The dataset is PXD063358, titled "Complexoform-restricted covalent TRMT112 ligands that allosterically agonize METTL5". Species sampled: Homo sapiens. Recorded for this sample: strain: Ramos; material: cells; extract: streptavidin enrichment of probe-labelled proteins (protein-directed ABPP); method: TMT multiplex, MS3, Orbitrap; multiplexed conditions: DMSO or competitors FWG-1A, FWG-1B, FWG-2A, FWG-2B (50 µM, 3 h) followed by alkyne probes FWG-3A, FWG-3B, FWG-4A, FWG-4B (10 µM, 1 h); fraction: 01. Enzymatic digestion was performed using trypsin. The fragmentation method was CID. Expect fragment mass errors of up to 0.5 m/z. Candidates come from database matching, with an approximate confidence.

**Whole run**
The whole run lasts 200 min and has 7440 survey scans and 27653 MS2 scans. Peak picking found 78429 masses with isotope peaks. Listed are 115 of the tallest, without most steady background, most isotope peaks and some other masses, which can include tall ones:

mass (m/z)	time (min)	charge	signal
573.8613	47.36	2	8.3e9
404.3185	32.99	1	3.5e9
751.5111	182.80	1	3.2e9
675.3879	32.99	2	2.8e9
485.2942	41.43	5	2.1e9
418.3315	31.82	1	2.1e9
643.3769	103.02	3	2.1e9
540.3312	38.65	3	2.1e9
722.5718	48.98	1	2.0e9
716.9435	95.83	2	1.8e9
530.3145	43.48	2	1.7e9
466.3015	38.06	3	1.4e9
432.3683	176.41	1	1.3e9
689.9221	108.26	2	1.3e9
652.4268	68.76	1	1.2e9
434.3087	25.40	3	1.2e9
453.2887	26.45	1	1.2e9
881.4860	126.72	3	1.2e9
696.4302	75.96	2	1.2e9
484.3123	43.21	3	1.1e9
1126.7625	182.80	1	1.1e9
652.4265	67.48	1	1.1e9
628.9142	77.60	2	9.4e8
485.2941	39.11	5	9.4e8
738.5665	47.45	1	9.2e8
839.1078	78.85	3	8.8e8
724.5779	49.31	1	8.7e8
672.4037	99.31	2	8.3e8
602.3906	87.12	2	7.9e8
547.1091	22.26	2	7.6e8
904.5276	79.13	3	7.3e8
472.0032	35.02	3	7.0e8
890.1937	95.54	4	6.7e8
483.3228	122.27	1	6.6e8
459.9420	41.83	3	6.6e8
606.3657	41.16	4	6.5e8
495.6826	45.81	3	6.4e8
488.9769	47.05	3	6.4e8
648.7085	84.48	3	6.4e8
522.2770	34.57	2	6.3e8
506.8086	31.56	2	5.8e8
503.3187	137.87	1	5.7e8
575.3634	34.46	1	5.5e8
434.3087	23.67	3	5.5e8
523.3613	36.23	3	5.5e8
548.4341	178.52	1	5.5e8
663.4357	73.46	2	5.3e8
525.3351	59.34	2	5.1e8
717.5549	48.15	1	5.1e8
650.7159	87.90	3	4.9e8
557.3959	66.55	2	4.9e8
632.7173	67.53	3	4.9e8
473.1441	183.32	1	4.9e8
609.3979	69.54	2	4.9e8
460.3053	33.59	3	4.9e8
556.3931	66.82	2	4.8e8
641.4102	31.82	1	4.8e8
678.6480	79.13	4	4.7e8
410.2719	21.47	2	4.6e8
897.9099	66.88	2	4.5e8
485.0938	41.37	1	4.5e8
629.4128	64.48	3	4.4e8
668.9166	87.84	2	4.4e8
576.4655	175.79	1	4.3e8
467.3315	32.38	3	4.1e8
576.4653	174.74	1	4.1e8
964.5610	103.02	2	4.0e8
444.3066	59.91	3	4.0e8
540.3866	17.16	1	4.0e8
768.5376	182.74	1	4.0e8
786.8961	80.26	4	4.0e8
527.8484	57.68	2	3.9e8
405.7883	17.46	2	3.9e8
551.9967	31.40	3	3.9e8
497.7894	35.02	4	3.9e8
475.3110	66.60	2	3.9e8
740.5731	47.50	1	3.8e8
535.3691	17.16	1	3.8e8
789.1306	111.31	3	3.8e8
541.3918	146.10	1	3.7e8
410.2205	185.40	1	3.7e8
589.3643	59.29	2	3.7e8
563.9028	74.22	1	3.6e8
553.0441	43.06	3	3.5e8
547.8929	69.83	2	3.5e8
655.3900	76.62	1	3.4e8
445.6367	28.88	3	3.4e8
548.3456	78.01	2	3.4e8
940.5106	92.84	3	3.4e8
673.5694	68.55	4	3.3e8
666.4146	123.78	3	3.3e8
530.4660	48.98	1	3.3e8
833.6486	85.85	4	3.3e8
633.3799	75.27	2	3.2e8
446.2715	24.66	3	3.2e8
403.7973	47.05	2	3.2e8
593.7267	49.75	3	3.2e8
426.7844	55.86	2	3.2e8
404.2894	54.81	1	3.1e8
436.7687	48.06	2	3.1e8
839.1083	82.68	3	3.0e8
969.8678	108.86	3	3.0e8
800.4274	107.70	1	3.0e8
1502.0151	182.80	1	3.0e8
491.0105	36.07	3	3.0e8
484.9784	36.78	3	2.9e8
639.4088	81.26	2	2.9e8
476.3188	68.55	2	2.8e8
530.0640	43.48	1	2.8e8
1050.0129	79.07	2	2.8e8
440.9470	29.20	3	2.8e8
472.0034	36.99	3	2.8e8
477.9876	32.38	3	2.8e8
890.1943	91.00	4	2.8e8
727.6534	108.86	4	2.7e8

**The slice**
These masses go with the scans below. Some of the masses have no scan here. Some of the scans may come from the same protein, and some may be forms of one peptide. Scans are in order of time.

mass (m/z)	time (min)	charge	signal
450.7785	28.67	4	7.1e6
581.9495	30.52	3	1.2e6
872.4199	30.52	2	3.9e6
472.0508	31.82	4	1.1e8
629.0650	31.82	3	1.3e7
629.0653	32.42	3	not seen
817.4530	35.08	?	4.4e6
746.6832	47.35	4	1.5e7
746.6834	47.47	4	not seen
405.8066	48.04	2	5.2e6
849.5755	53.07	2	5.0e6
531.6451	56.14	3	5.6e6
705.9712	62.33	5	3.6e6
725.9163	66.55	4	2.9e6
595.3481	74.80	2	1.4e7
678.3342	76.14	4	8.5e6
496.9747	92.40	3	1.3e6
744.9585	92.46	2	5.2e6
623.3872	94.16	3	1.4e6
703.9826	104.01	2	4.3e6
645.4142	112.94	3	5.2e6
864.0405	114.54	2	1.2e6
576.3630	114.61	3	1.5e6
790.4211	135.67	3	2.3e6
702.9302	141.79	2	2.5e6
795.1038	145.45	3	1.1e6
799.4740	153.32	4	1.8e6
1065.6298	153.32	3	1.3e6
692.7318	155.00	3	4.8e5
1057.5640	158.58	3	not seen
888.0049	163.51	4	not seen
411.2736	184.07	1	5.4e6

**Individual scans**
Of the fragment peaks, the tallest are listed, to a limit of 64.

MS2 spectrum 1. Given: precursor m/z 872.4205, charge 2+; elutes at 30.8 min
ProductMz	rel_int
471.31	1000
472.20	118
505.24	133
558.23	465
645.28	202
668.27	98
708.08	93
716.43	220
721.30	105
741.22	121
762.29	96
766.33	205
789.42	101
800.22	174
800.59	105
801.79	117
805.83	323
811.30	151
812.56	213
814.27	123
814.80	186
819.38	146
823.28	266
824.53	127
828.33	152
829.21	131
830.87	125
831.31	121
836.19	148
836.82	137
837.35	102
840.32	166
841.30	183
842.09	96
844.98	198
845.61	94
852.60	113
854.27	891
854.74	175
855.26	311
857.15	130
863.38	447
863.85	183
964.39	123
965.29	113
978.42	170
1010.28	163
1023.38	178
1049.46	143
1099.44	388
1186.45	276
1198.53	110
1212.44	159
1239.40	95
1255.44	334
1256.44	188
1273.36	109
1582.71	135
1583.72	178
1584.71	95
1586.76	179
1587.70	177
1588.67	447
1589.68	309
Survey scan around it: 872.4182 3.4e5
Best hit: [TMTpro]-AESEQEAYLRED 0.90
Assignments: y6 766.33 | y8 1023.38 | y10 1239.40 | b2 505.24 | b4 721.30 | b6 978.42 | b7 1049.46 | b8 1212.44 | b11++ 805.83 | b5-H2O 831.31 | precursor-H2O++ 863.38

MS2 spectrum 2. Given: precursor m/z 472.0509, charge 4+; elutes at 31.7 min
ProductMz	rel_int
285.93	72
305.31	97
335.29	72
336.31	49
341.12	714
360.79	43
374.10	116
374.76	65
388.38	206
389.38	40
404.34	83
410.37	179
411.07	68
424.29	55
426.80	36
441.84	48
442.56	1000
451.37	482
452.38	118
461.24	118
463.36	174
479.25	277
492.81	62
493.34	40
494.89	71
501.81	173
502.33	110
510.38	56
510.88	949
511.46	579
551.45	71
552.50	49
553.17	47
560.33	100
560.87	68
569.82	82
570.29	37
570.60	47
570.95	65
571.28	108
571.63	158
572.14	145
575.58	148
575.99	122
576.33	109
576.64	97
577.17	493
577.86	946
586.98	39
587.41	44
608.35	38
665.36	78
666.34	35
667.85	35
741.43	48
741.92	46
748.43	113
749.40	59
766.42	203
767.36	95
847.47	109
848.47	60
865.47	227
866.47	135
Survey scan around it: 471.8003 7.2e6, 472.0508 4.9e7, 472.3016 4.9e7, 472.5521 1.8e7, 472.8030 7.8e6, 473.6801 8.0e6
Best hit: [TMTpro]-VFGGTVHK[TMTpro]K[TMTpro] 0.99
Assignments: y1 451.37 | y2++ 442.56 | y3++ 510.88 | y4++ 560.33 | y4+++ 374.10 | y8++ 741.43 | b1 404.34 | b3 608.35 | b4 665.36 | b5 766.42 | b6 865.47 | b7++ 501.81 | b8+++ 479.25 | b5-H2O 748.43 | b6-H2O 847.47 | y1 13C 452.38 | b4 13C 666.34 | b5-H2O 13C 749.40 | b5 13C 767.36 | b6-H2O 13C 848.47 | b6 13C 866.47

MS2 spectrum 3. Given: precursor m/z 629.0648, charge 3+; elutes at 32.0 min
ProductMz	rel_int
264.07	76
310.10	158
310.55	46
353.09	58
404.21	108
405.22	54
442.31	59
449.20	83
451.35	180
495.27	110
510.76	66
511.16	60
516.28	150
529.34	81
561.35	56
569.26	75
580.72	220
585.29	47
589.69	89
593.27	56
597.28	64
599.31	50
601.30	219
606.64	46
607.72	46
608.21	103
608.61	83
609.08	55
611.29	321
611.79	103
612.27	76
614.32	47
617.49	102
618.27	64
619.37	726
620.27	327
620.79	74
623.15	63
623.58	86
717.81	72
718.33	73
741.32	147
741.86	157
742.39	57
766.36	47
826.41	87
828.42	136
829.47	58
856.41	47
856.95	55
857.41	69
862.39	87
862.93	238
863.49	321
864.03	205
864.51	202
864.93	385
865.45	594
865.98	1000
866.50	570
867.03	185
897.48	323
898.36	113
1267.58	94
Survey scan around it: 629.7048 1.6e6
Same neutral mass as scan 2, at another charge and at about the same time. The peaks in common include that scan's b1, b3, b5, b6, y1, y2++, y3++ and y8++.
Best hit: [TMTpro]-VFGGTVHK[TMTpro]K[TMTpro] 0.98
Assignments: y1 451.35 | y2++ 442.31 | y3++ 510.76 | y5++ 611.29 | y8++ 741.86 | b1 404.21 | b3 608.21 | b5 766.36 | b6 865.45 | b8++ 717.81 | precursor-H2O+++ 623.15

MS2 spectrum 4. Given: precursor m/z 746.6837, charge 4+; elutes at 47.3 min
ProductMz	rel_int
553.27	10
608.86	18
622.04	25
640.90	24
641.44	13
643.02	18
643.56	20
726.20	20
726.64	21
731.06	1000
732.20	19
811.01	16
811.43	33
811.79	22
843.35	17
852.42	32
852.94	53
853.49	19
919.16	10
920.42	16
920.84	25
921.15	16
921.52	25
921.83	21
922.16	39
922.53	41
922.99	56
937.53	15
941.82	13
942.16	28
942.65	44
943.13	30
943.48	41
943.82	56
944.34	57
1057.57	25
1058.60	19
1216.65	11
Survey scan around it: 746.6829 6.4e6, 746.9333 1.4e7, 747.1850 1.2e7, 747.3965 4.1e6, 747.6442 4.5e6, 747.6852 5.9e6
Best hit: [TMTpro]-TM[Oxidation]PPTK[TMTpro]PQPPARPPPPVLPANR 0.90
Assignments: y10 1057.57 | y16++ 852.42 | b6++ 640.90 | y9-H2O 942.65 | y14-H2O++ 731.06 | y10 13C 1058.60

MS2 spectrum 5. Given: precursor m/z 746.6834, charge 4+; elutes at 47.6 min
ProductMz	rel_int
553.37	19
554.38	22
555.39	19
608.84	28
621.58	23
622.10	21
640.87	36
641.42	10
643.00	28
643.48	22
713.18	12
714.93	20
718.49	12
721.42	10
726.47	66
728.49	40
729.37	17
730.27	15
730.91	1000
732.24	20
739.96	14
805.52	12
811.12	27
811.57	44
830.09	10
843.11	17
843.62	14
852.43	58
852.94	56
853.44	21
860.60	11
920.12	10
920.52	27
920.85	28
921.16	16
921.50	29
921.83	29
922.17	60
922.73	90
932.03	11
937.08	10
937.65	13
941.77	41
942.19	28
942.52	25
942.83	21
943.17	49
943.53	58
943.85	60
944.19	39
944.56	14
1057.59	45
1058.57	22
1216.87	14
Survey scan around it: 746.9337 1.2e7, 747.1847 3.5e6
Best hit: [TMTpro]-TM[Oxidation]PPTK[TMTpro]PQPPARPPPPVLPANR 0.90
Assignments: y10 1057.59 | y16++ 852.43 | y9-NH3 943.53 | y14-H2O++ 730.91 | y10 13C 1058.57

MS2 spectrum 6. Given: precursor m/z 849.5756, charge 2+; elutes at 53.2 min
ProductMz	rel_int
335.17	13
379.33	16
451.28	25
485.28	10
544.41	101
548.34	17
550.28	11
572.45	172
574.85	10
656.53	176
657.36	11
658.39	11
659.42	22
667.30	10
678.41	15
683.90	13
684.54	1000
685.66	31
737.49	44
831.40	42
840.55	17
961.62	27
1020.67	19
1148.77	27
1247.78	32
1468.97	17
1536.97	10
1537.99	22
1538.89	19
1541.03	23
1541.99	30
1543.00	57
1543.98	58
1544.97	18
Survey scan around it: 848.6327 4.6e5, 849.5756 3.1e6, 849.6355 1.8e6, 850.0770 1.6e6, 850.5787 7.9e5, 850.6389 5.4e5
Best hit: [TMTpro]-K[TMTpro]LGIQVK[TMTpro] 0.90
Assignments: y1 451.28 | y3 678.41 | y6 961.62 | b1 737.49 | b4 1020.67 | b5 1148.77 | b6 1247.78 | y5-NH3 831.40

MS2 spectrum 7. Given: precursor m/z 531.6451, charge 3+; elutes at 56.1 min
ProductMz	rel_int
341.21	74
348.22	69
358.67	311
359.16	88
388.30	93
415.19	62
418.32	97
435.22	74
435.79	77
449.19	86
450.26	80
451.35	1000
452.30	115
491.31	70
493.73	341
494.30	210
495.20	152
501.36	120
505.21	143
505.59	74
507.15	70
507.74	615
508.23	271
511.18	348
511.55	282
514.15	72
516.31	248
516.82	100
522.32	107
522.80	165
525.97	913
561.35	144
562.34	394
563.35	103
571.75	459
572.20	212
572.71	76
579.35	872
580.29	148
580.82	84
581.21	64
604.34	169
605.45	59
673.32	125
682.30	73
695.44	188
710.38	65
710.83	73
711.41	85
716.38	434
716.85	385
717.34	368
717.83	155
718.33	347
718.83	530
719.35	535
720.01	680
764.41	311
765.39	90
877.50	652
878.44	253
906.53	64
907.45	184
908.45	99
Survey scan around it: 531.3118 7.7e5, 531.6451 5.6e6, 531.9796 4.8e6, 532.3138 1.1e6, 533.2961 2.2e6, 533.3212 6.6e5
Best hit: [TMTpro]-WLC[Carbamidomethyl]LHQK[TMTpro] 0.99
Assignments: y1 451.35 | y2 579.35 | y3 716.38 | y4++ 415.19 | b1 491.31 | b2 604.34 | b3 764.41 | b4 877.50 | b5++ 507.74 | b6++ 571.75 | y2-H2O 561.35 | precursor-H2O+++ 525.97 | y1 13C 452.30 | y2 13C 580.29 | b2 13C 605.45 | b3 13C 765.39 | b4 13C 878.44

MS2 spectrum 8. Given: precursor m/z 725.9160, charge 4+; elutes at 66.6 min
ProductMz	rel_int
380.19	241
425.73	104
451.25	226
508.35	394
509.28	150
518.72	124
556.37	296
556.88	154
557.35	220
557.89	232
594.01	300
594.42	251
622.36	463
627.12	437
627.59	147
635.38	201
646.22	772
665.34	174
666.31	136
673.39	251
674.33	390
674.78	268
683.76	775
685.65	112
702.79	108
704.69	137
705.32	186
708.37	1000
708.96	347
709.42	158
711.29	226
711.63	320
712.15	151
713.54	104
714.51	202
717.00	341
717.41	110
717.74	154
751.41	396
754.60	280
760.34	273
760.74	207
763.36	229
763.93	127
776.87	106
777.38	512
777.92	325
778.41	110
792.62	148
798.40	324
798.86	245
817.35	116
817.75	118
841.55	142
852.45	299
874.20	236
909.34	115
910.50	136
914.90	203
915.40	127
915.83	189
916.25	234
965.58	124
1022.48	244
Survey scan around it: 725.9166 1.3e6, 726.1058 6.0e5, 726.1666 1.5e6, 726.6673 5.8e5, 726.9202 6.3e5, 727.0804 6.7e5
Best hit: [TMTpro]-K[TMTpro]LYGAQFHPEVGLTENGK[TMTpro] 0.99
Assignments: y1 451.25 | y2 508.35 | y3 622.36 | y4 751.41 | y5 852.45 | y6 965.58 | y7 1022.48 | y10++ 674.33 | y14++ 916.25 | b6++ 635.38 | b7++ 708.96 | b8++ 777.38 | b10+++ 594.01 | b11+++ 627.12 | b12+++ 646.22 | b13+++ 683.76 | b16+++ 798.40 | y2 13C 509.28

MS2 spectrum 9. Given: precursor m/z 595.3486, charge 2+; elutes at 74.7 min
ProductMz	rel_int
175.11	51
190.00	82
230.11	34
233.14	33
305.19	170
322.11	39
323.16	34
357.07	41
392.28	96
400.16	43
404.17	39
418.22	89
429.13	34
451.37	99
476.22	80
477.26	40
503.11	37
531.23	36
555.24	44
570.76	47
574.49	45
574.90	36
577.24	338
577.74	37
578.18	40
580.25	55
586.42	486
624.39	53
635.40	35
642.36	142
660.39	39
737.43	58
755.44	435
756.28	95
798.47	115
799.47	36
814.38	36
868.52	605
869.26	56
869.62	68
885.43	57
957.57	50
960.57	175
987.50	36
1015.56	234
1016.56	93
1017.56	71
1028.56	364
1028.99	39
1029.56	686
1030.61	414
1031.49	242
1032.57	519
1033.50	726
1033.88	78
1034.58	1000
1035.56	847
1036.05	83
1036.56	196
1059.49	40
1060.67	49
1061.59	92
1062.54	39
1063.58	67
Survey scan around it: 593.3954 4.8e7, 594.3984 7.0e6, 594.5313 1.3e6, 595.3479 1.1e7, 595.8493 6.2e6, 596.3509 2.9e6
Best hit: [TMTpro]-SYSLLFR 0.98
Assignments: y1 175.11 | y2 322.11 | y5 635.40 | y6 798.47 | b1 392.28 | b2 555.24 | b3 642.36 | b4 755.44 | b5 868.52 | b6 1015.56 | y2-NH3 305.19 | y3-NH3 418.22 | b3-H2O 624.39 | b4-H2O 737.43 | precursor-H2O++ 586.42 | b4 13C 756.28 | y6 13C 799.47 | b6 13C 1016.56

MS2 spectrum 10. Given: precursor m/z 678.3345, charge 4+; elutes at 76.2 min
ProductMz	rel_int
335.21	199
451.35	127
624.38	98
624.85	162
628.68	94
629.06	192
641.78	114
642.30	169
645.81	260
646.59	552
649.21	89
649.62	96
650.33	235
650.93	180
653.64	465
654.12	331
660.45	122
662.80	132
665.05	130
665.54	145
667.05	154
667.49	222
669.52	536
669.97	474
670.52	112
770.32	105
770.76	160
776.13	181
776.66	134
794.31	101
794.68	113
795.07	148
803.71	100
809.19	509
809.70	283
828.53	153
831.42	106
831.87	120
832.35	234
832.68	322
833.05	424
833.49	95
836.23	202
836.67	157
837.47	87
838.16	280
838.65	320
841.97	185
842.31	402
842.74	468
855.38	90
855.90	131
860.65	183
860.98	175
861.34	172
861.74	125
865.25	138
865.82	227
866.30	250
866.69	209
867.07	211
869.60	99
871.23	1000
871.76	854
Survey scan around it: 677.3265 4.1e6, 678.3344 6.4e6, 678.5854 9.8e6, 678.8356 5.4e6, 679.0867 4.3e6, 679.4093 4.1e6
Best hit: no peptide assigned

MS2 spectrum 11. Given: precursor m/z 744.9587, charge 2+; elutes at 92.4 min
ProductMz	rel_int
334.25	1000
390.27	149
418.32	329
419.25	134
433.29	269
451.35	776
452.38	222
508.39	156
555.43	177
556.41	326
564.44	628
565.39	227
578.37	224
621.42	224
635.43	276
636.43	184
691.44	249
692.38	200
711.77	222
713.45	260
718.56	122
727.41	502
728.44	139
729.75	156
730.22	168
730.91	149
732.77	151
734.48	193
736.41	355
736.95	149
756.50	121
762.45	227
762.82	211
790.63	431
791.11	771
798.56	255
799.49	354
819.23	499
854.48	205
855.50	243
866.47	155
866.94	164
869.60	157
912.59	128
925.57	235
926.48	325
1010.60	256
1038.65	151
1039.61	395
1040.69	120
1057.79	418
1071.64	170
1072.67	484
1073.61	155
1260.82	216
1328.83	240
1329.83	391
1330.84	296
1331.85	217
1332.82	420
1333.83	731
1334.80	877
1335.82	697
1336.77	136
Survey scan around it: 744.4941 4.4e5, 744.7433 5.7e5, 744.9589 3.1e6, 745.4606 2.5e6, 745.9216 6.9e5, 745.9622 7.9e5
Best hit: [TMTpro]-LC[Carbamidomethyl]IYALK[TMTpro] 0.99
Assignments: y1 451.35 | y2 564.44 | y3 635.43 | y4 798.56 | y6 1071.64 | b1 418.32 | b2 578.37 | b3 691.44 | b4 854.48 | b5 925.57 | b6 1038.65 | y1-H2O 433.29 | a1 390.27 | precursor-H2O++ 736.41 | y1 13C 452.38 | y2 13C 565.39

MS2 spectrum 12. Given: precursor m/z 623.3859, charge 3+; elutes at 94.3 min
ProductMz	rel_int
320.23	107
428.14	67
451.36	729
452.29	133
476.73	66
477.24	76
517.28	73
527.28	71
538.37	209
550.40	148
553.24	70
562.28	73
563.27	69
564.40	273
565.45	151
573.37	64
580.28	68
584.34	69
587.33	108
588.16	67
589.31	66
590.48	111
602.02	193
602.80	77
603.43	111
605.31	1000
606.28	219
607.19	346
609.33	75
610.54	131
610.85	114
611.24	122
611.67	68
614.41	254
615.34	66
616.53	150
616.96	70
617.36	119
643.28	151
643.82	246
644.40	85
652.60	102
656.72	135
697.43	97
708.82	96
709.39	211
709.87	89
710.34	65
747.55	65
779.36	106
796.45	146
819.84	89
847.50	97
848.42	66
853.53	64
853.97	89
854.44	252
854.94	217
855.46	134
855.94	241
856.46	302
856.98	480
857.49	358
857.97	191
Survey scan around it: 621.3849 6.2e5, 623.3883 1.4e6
Best hit: not identified

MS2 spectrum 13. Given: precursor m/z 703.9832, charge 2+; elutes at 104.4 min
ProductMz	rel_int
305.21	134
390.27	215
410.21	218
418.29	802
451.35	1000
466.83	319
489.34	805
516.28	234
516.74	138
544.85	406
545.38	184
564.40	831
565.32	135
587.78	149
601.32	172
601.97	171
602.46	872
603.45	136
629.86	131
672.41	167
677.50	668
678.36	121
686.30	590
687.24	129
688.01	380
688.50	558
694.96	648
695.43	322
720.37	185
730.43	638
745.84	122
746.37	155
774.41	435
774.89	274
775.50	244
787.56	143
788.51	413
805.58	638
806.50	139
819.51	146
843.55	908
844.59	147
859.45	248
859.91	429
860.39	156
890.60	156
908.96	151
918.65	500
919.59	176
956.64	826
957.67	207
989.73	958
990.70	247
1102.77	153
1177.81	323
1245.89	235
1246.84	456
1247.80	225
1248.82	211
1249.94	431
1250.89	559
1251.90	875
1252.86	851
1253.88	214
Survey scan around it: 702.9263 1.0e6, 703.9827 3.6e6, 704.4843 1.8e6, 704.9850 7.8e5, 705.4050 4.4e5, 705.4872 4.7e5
Best hit: [TMTpro]-LAIQLLK[TMTpro] 0.55; else [TMTpro]-LALQIIK[TMTpro] 0.30; else another sequence or form 0.15
Assignments for the leading candidate: y1 451.35 | y2 564.40 | y3 677.50 | y4 805.58 | y5 918.65 | y6 989.73 | b1 418.29 | b2 489.34 | b3 602.46 | b4 730.43 | b5 843.55 | b6 956.64 | y4-H2O 787.56 | a1 390.27 | precursor-H2O++ 694.96 | y2 13C 565.32 | b3 13C 603.45 | y3 13C 678.36 | y4 13C 806.50 | b5 13C 844.59 | y5 13C 919.59 | b6 13C 957.67 | y6 13C 990.70

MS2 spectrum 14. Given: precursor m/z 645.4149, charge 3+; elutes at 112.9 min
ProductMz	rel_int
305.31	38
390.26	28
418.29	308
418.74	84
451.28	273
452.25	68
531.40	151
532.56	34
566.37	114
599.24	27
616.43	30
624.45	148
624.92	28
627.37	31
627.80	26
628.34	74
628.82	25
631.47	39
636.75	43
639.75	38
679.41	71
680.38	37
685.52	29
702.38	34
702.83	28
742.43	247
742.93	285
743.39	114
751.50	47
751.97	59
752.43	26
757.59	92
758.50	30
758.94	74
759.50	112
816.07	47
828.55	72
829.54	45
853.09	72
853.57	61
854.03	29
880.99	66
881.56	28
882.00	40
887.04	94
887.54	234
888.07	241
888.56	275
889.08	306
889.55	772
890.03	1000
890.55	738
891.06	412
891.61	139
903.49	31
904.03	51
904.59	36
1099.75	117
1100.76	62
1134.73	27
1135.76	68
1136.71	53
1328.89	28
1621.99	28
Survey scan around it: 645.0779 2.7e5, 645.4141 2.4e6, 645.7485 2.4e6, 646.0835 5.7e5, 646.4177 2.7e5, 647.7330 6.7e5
Best hit: [TMTpro]-LLLLAGVDRLDK[TMTpro] 0.99
Assignments: y1 451.28 | y2 566.37 | y3 679.41 | y4++ 418.74 | y10++ 702.38 | y11++ 758.94 | b1 418.29 | b2 531.40 | b4 757.59 | b5 828.55 | b8 1099.75 | b9++ 628.34 | b11++ 742.93 | a1 390.26 | a3 616.43 | y1 13C 452.25 | b2 13C 532.56 | y3 13C 680.38 | b4 13C 758.50 | b5 13C 829.54 | b8 13C 1100.76

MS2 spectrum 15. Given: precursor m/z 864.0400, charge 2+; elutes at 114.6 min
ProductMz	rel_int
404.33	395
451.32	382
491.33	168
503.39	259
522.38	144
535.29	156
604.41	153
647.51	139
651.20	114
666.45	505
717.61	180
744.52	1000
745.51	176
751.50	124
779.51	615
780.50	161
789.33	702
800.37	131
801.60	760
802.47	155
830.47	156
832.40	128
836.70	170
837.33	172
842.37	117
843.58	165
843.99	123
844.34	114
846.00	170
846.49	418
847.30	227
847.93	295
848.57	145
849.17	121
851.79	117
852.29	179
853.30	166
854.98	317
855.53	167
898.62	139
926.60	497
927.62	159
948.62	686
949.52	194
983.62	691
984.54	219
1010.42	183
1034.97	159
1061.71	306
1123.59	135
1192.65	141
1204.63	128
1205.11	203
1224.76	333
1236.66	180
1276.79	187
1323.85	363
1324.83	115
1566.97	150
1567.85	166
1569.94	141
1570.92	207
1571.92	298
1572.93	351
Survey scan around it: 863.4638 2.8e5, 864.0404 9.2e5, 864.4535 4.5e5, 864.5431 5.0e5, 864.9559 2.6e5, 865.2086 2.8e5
Best hit: [TMTpro]-VVYIFGPPVK[TMTpro] 0.99
Assignments: y1 451.32 | y3 647.51 | y4 744.52 | y5 801.60 | y6 948.62 | y7 1061.71 | y8 1224.76 | y9 1323.85 | b1 404.33 | b2 503.39 | b3 666.45 | b4 779.51 | b5 926.60 | b6 983.62 | b9 1276.79 | a4 751.50 | a5 898.62 | precursor-H2O++ 854.98 | y4 13C 745.51 | b4 13C 780.50 | y5 13C 802.47 | b5 13C 927.62 | y6 13C 949.52 | b6 13C 984.54 | y9 13C 1324.83

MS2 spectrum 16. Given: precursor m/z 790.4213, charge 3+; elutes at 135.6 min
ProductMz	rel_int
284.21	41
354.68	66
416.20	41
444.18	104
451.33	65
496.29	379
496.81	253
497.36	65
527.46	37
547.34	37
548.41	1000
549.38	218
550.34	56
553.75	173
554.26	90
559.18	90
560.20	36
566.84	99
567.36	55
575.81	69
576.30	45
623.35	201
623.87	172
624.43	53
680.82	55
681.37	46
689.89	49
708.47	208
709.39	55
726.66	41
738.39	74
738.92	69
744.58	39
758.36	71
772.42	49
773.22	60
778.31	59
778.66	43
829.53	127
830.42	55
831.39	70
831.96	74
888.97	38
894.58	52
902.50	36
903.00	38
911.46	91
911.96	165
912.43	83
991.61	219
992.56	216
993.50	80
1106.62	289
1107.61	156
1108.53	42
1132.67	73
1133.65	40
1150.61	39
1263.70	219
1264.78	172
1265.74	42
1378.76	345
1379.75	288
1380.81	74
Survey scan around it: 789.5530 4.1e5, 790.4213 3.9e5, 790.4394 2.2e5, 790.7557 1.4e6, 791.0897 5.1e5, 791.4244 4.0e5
Best hit: [TMTpro]-LTFYYGTIDPWC[Carbamidomethyl]PK[TMTpro] 0.99
Assignments: y1 451.33 | y2 548.41 | y3 708.47 | y4 894.58 | y5 991.61 | y5++ 496.29 | y6 1106.62 | y6++ 553.75 | b4 829.53 | b7 1150.61 | b7++ 575.81 | b8 1263.70 | b9 1378.76 | b10++ 738.39 | b11++ 831.39 | b12++ 911.46 | b7-H2O 1132.67 | b7-H2O++ 566.84 | b8-H2O++ 623.35 | b12-H2O++ 902.50 | y2 13C 549.38 | y3 13C 709.39 | b4 13C 830.42 | y6 13C 1107.61 | b7-H2O 13C 1133.65 | b8 13C 1264.78 | b9 13C 1379.75

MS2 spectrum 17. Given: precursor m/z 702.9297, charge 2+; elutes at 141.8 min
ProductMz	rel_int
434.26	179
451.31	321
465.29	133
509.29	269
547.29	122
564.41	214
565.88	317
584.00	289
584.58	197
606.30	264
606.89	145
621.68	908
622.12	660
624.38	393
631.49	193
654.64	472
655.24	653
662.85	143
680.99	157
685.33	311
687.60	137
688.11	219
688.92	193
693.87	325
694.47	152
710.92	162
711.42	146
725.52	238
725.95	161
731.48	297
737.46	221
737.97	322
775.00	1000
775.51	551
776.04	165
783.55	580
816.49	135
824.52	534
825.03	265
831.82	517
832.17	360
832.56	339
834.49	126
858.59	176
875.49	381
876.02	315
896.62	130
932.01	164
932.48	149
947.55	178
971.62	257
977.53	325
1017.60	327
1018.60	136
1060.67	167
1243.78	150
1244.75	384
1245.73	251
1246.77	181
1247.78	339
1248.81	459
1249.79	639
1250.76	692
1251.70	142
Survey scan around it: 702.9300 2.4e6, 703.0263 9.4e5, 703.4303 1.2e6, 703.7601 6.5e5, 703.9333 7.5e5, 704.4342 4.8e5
Best hit: [TMTpro]-ELWTILLGR 0.90
Assignments: y7 858.59 | y8 971.62 | b1 434.26 | b2 547.29 | b4 834.49 | b5 947.55 | b6 1060.67 | b4-H2O 816.49 | precursor-H2O++ 693.87

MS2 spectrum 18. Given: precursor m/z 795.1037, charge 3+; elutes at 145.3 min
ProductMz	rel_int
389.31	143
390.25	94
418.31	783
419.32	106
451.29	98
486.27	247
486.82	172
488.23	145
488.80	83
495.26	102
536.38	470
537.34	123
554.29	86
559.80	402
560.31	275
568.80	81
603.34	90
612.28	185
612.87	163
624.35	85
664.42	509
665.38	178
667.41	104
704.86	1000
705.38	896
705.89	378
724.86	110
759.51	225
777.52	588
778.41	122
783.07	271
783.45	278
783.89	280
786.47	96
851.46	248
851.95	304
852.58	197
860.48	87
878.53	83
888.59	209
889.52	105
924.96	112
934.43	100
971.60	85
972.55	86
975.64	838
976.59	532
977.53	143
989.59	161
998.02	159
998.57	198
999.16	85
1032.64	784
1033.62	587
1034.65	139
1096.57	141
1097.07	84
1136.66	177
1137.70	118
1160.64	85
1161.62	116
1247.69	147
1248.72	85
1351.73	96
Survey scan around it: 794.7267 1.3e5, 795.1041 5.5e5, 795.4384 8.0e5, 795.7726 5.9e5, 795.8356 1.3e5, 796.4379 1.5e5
Best hit: [TMTpro]-LPPFETFSQGPTLQFTLR 0.99
Assignments: y3 389.31 | y4 536.38 | y5 664.42 | y6 777.52 | y7 878.53 | y8 975.64 | y9 1032.64 | y10 1160.64 | y11 1247.69 | y11++ 624.35 | b1 418.31 | b4 759.51 | b5 888.59 | b6 989.59 | b7 1136.66 | b9 1351.73 | b10++ 704.86 | b15++ 998.02 | b6-H2O 971.60 | b9-H2O++ 667.41 | b1 13C 419.32 | y4 13C 537.34 | y5 13C 665.38 | y6 13C 778.41 | b5 13C 889.52 | y8 13C 976.59 | y9 13C 1033.62 | b7 13C 1137.70 | y11 13C 1248.72

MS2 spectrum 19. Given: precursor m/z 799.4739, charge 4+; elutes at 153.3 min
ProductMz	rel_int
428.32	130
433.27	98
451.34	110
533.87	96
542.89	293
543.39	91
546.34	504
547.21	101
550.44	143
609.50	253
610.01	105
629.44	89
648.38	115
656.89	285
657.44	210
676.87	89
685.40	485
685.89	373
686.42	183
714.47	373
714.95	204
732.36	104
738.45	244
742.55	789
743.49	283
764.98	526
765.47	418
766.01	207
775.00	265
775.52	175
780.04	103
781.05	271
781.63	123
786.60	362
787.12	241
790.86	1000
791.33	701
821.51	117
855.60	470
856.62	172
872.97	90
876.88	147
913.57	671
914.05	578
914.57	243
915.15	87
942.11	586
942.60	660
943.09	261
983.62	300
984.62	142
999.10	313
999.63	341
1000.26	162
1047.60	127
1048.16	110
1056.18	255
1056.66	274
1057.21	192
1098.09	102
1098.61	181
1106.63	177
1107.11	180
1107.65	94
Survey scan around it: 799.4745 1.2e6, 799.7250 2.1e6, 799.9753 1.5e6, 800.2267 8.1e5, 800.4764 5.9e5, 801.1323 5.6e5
Best hit: [TMTpro]-QIPVLQTNNGPSLTGLTTIAAHLVK[TMTpro] 0.99
Assignments: y1 451.34 | y2 550.44 | y6 942.60 | y12++ 764.98 | y13++ 821.51 | y15++ 913.57 | y16++ 942.11 | y17++ 999.10 | y18++ 1056.18 | y19++ 1107.11 | b1 433.27 | b2 546.34 | b4 742.55 | b5 855.60 | b6 983.62 | y11++ or a4 714.47 | b2 13C 547.21 | b4 13C 743.49 | b5 13C 856.62 | b6 13C 984.62

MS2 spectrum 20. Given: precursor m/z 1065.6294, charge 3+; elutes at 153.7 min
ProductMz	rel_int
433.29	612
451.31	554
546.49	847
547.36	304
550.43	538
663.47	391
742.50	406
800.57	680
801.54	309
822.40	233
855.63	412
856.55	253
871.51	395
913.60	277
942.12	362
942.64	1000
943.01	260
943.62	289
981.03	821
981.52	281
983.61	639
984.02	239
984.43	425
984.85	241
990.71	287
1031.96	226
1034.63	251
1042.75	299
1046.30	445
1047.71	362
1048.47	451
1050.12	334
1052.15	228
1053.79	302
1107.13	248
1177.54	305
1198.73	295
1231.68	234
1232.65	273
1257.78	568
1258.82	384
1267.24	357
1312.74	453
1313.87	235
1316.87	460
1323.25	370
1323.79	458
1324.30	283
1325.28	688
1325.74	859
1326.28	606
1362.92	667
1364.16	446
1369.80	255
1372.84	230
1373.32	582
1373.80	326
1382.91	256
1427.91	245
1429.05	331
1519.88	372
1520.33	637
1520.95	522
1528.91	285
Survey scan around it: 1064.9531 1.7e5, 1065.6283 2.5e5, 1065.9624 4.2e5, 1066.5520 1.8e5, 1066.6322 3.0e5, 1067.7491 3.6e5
Same neutral mass as scan 19, in a different charge state and at about the same time. Shared peaks include scan 19's b5, b6, y1, y2, y6, y15++, y16++ and y19++.
Best hit: [TMTpro]-QIPVLQTNNGPSLTGLTTIAAHLVK[TMTpro] 0.99
Assignments: y1 451.31 | y2 550.43 | y3 663.47 | y4 800.57 | y5 871.51 | y6 942.64 | y9 1257.78 | y11 1427.91 | y12 1528.91 | y15++ 913.60 | y16++ 942.12 | y19++ 1107.13 | y23++ 1325.74 | b1 433.29 | b2 546.49 | b4 742.50 | b5 855.63 | b6 983.61 | b8 1198.73 | b9 1312.74 | b10 1369.80 | b23++ 1323.25 | b24++ or y24-H2O++ 1372.84 | b2 13C 547.36 | y4 13C 801.54 | b5 13C 856.55 | y9 13C 1258.82 | b9 13C 1313.87

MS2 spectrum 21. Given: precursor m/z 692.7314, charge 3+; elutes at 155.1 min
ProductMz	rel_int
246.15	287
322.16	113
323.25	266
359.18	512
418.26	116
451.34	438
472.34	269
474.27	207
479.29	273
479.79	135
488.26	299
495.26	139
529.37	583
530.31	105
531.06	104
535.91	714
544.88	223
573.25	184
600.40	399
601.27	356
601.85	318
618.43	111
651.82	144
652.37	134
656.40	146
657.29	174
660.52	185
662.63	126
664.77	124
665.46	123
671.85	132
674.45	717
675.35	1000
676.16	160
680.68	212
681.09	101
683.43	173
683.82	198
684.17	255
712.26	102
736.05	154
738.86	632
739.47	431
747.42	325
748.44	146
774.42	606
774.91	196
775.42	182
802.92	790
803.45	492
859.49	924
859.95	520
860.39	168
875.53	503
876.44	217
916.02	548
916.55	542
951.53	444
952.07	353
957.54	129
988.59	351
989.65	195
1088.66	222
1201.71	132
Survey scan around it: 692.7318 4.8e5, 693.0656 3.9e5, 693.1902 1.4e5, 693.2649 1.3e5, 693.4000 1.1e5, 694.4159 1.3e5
Best hit: [TMTpro]-IAEGVNSLLQM[Oxidation]AGLLAR 0.99
Assignments: y2 246.15 | y3 359.18 | y4 472.34 | y5 529.37 | y6 600.40 | y7 747.42 | y8 875.53 | y9 988.59 | y9++ 495.26 | y12++ 651.82 | b1 418.26 | b3 618.43 | b4 675.35 | b8 1088.66 | b8++ 544.88 | b9 1201.71 | b9++ 601.85 | b10++ 665.46 | b11++ 738.86 | b12++ 774.91 | b13++ 802.92 | b14++ 859.49 | b15++ 916.02 | b16++ 951.53 | b7-H2O 957.54 | b8-H2O++ 535.91 | b10-H2O++ 656.40 | y5 13C 530.31 | b4 13C 676.16 | y7 13C 748.44 | y8 13C 876.44 | y9 13C 989.65

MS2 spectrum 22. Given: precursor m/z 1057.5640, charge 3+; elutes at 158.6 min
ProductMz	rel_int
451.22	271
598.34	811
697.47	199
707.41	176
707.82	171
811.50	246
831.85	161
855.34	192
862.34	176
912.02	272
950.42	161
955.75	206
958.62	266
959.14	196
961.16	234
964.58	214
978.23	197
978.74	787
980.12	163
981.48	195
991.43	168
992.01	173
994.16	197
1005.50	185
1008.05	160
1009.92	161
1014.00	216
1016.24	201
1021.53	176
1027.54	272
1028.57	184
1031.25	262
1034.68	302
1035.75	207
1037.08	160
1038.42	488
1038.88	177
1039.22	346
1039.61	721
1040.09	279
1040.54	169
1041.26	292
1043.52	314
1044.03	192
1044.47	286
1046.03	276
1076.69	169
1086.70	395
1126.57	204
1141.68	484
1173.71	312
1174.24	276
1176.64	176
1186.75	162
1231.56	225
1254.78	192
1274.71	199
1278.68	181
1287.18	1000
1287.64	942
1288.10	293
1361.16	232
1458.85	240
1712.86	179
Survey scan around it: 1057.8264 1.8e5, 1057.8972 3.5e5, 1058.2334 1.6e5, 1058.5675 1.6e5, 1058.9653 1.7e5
Best hit: [TMTpro]-QALNNLQSTFSGFGFINSENVFK[TMTpro] 0.99
Assignments: y1 451.22 | y2 598.34 | y3 697.47 | y4 811.50 | y6 1027.54 | y7 1141.68 | y8 1254.78 | y10 1458.85 | y12++ 831.85 | y16++ 1043.52 | b6 958.62 | b7 1086.70 | b8 1173.71 | b9 1274.71 | b13 1712.86 | b15++ 959.14 | b21++ 1287.18 | y6 13C 1028.57

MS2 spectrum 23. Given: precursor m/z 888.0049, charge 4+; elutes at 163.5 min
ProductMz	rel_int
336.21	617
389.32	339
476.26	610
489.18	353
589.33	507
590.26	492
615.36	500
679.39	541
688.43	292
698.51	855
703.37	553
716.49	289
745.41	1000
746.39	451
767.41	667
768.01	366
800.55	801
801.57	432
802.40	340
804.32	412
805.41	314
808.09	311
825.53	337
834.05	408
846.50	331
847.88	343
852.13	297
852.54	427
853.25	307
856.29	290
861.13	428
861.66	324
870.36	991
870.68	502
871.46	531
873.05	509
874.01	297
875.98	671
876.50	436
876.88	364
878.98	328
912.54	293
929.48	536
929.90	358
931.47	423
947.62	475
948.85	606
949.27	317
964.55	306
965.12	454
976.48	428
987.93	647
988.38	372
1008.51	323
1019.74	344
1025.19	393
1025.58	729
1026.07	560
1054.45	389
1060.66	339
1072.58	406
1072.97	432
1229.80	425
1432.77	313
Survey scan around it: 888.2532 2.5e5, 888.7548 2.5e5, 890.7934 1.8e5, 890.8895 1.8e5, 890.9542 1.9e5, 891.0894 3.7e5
Best hit: VVYIFGPPVK[TMTpro]EPPTDVTPTFLTTGVLSTLR 0.99
Assignments: y3 389.32 | y4 476.26 | y5 589.33 | y6 688.43 | y7 745.41 | y8 846.50 | y9 947.62 | y10 1060.66 | y16++ 861.13 | y19++ 1008.51 | b6 679.39 | b11++ 767.41 | b17++ 1072.58 | y16-H2O++ 852.13 | y7 13C 746.39

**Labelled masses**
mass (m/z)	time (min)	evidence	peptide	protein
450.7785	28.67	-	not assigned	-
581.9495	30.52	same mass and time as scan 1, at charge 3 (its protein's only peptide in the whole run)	[TMTpro]-AESEQEAYLRED	DIABLO (rests on one peptide)
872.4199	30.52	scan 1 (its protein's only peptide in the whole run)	[TMTpro]-AESEQEAYLRED	DIABLO (rests on one peptide)
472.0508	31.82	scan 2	[TMTpro]-VFGGTVHK[TMTpro]K[TMTpro]	GMPS
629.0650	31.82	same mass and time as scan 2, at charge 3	[TMTpro]-VFGGTVHK[TMTpro]K[TMTpro]	GMPS
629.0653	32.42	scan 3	[TMTpro]-VFGGTVHK[TMTpro]K[TMTpro]	GMPS
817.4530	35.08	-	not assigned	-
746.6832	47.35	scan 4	[TMTpro]-TM[Oxidation]PPTK[TMTpro]PQPPARPPPPVLPANR	PDCD6IP
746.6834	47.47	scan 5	[TMTpro]-TM[Oxidation]PPTK[TMTpro]PQPPARPPPPVLPANR	PDCD6IP
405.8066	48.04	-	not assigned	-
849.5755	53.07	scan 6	[TMTpro]-K[TMTpro]LGIQVK[TMTpro]	GMPS (or a close relative)
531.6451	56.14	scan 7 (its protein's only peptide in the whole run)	[TMTpro]-WLC[Carbamidomethyl]LHQK[TMTpro]	PRORP (rests on one peptide)
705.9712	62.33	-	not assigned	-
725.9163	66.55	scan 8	[TMTpro]-K[TMTpro]LYGAQFHPEVGLTENGK[TMTpro]	GMPS
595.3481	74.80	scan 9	[TMTpro]-SYSLLFR	SUZ12
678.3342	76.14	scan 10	not assigned	-
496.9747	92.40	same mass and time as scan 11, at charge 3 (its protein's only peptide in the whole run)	[TMTpro]-LC[Carbamidomethyl]IYALK[TMTpro]	FAM111B (rests on one peptide)
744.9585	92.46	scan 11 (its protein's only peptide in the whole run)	[TMTpro]-LC[Carbamidomethyl]IYALK[TMTpro]	FAM111B (rests on one peptide)
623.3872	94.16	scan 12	not assigned	-
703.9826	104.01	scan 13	[TMTpro]-LAIQLLK[TMTpro] (I or L uncertain)	NUP188 (or a close relative)
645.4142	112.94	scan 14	[TMTpro]-LLLLAGVDRLDK[TMTpro]	PPME1
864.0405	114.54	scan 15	[TMTpro]-VVYIFGPPVK[TMTpro]	GMPS
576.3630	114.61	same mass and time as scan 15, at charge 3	[TMTpro]-VVYIFGPPVK[TMTpro]	GMPS
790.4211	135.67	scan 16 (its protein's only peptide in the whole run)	[TMTpro]-LTFYYGTIDPWC[Carbamidomethyl]PK[TMTpro]	LDAH (rests on one peptide)
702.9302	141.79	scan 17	[TMTpro]-ELWTILLGR	NUP188
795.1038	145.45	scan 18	[TMTpro]-LPPFETFSQGPTLQFTLR	SUZ12
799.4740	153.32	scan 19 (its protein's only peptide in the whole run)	[TMTpro]-QIPVLQTNNGPSLTGLTTIAAHLVK[TMTpro]	EEF1E1 (rests on one peptide)
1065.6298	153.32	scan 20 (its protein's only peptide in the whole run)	[TMTpro]-QIPVLQTNNGPSLTGLTTIAAHLVK[TMTpro]	EEF1E1 (rests on one peptide)
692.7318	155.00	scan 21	[TMTpro]-IAEGVNSLLQM[Oxidation]AGLLAR	RFC2
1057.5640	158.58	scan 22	[TMTpro]-QALNNLQSTFSGFGFINSENVFK[TMTpro]	RFC2
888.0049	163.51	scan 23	VVYIFGPPVK[TMTpro]EPPTDVTPTFLTTGVLSTLR	GMPS
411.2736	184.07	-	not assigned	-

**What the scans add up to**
- Scans 2, 3, 6, 8, 15 and 23: 5 peptides of GMP synthase [glutamine-hydrolyzing] (GMPS, P49915). These scans cover residues 113-121, 183-200, 289-295 and 560-589 of its 693 residues. 1 of the peptides could also come from a close relative.
- Scans 9 and 18: 2 peptides of Polycomb protein SUZ12 (SUZ12, Q15022). These scans cover residues 247-253 and 343-360 of its 739 residues.
- Scans 13 and 17: 2 peptides of Nucleoporin NUP188 (NUP188, Q5SRE5). These scans cover residues 15-23 and 870-876 of its 1749 residues. 1 of the peptides could also come from a close relative.
- Scans 21 and 22: 2 peptides of Replication factor C subunit 2 (RFC2, P35250). These scans cover residues 231-253 and 327-343 of its 354 residues.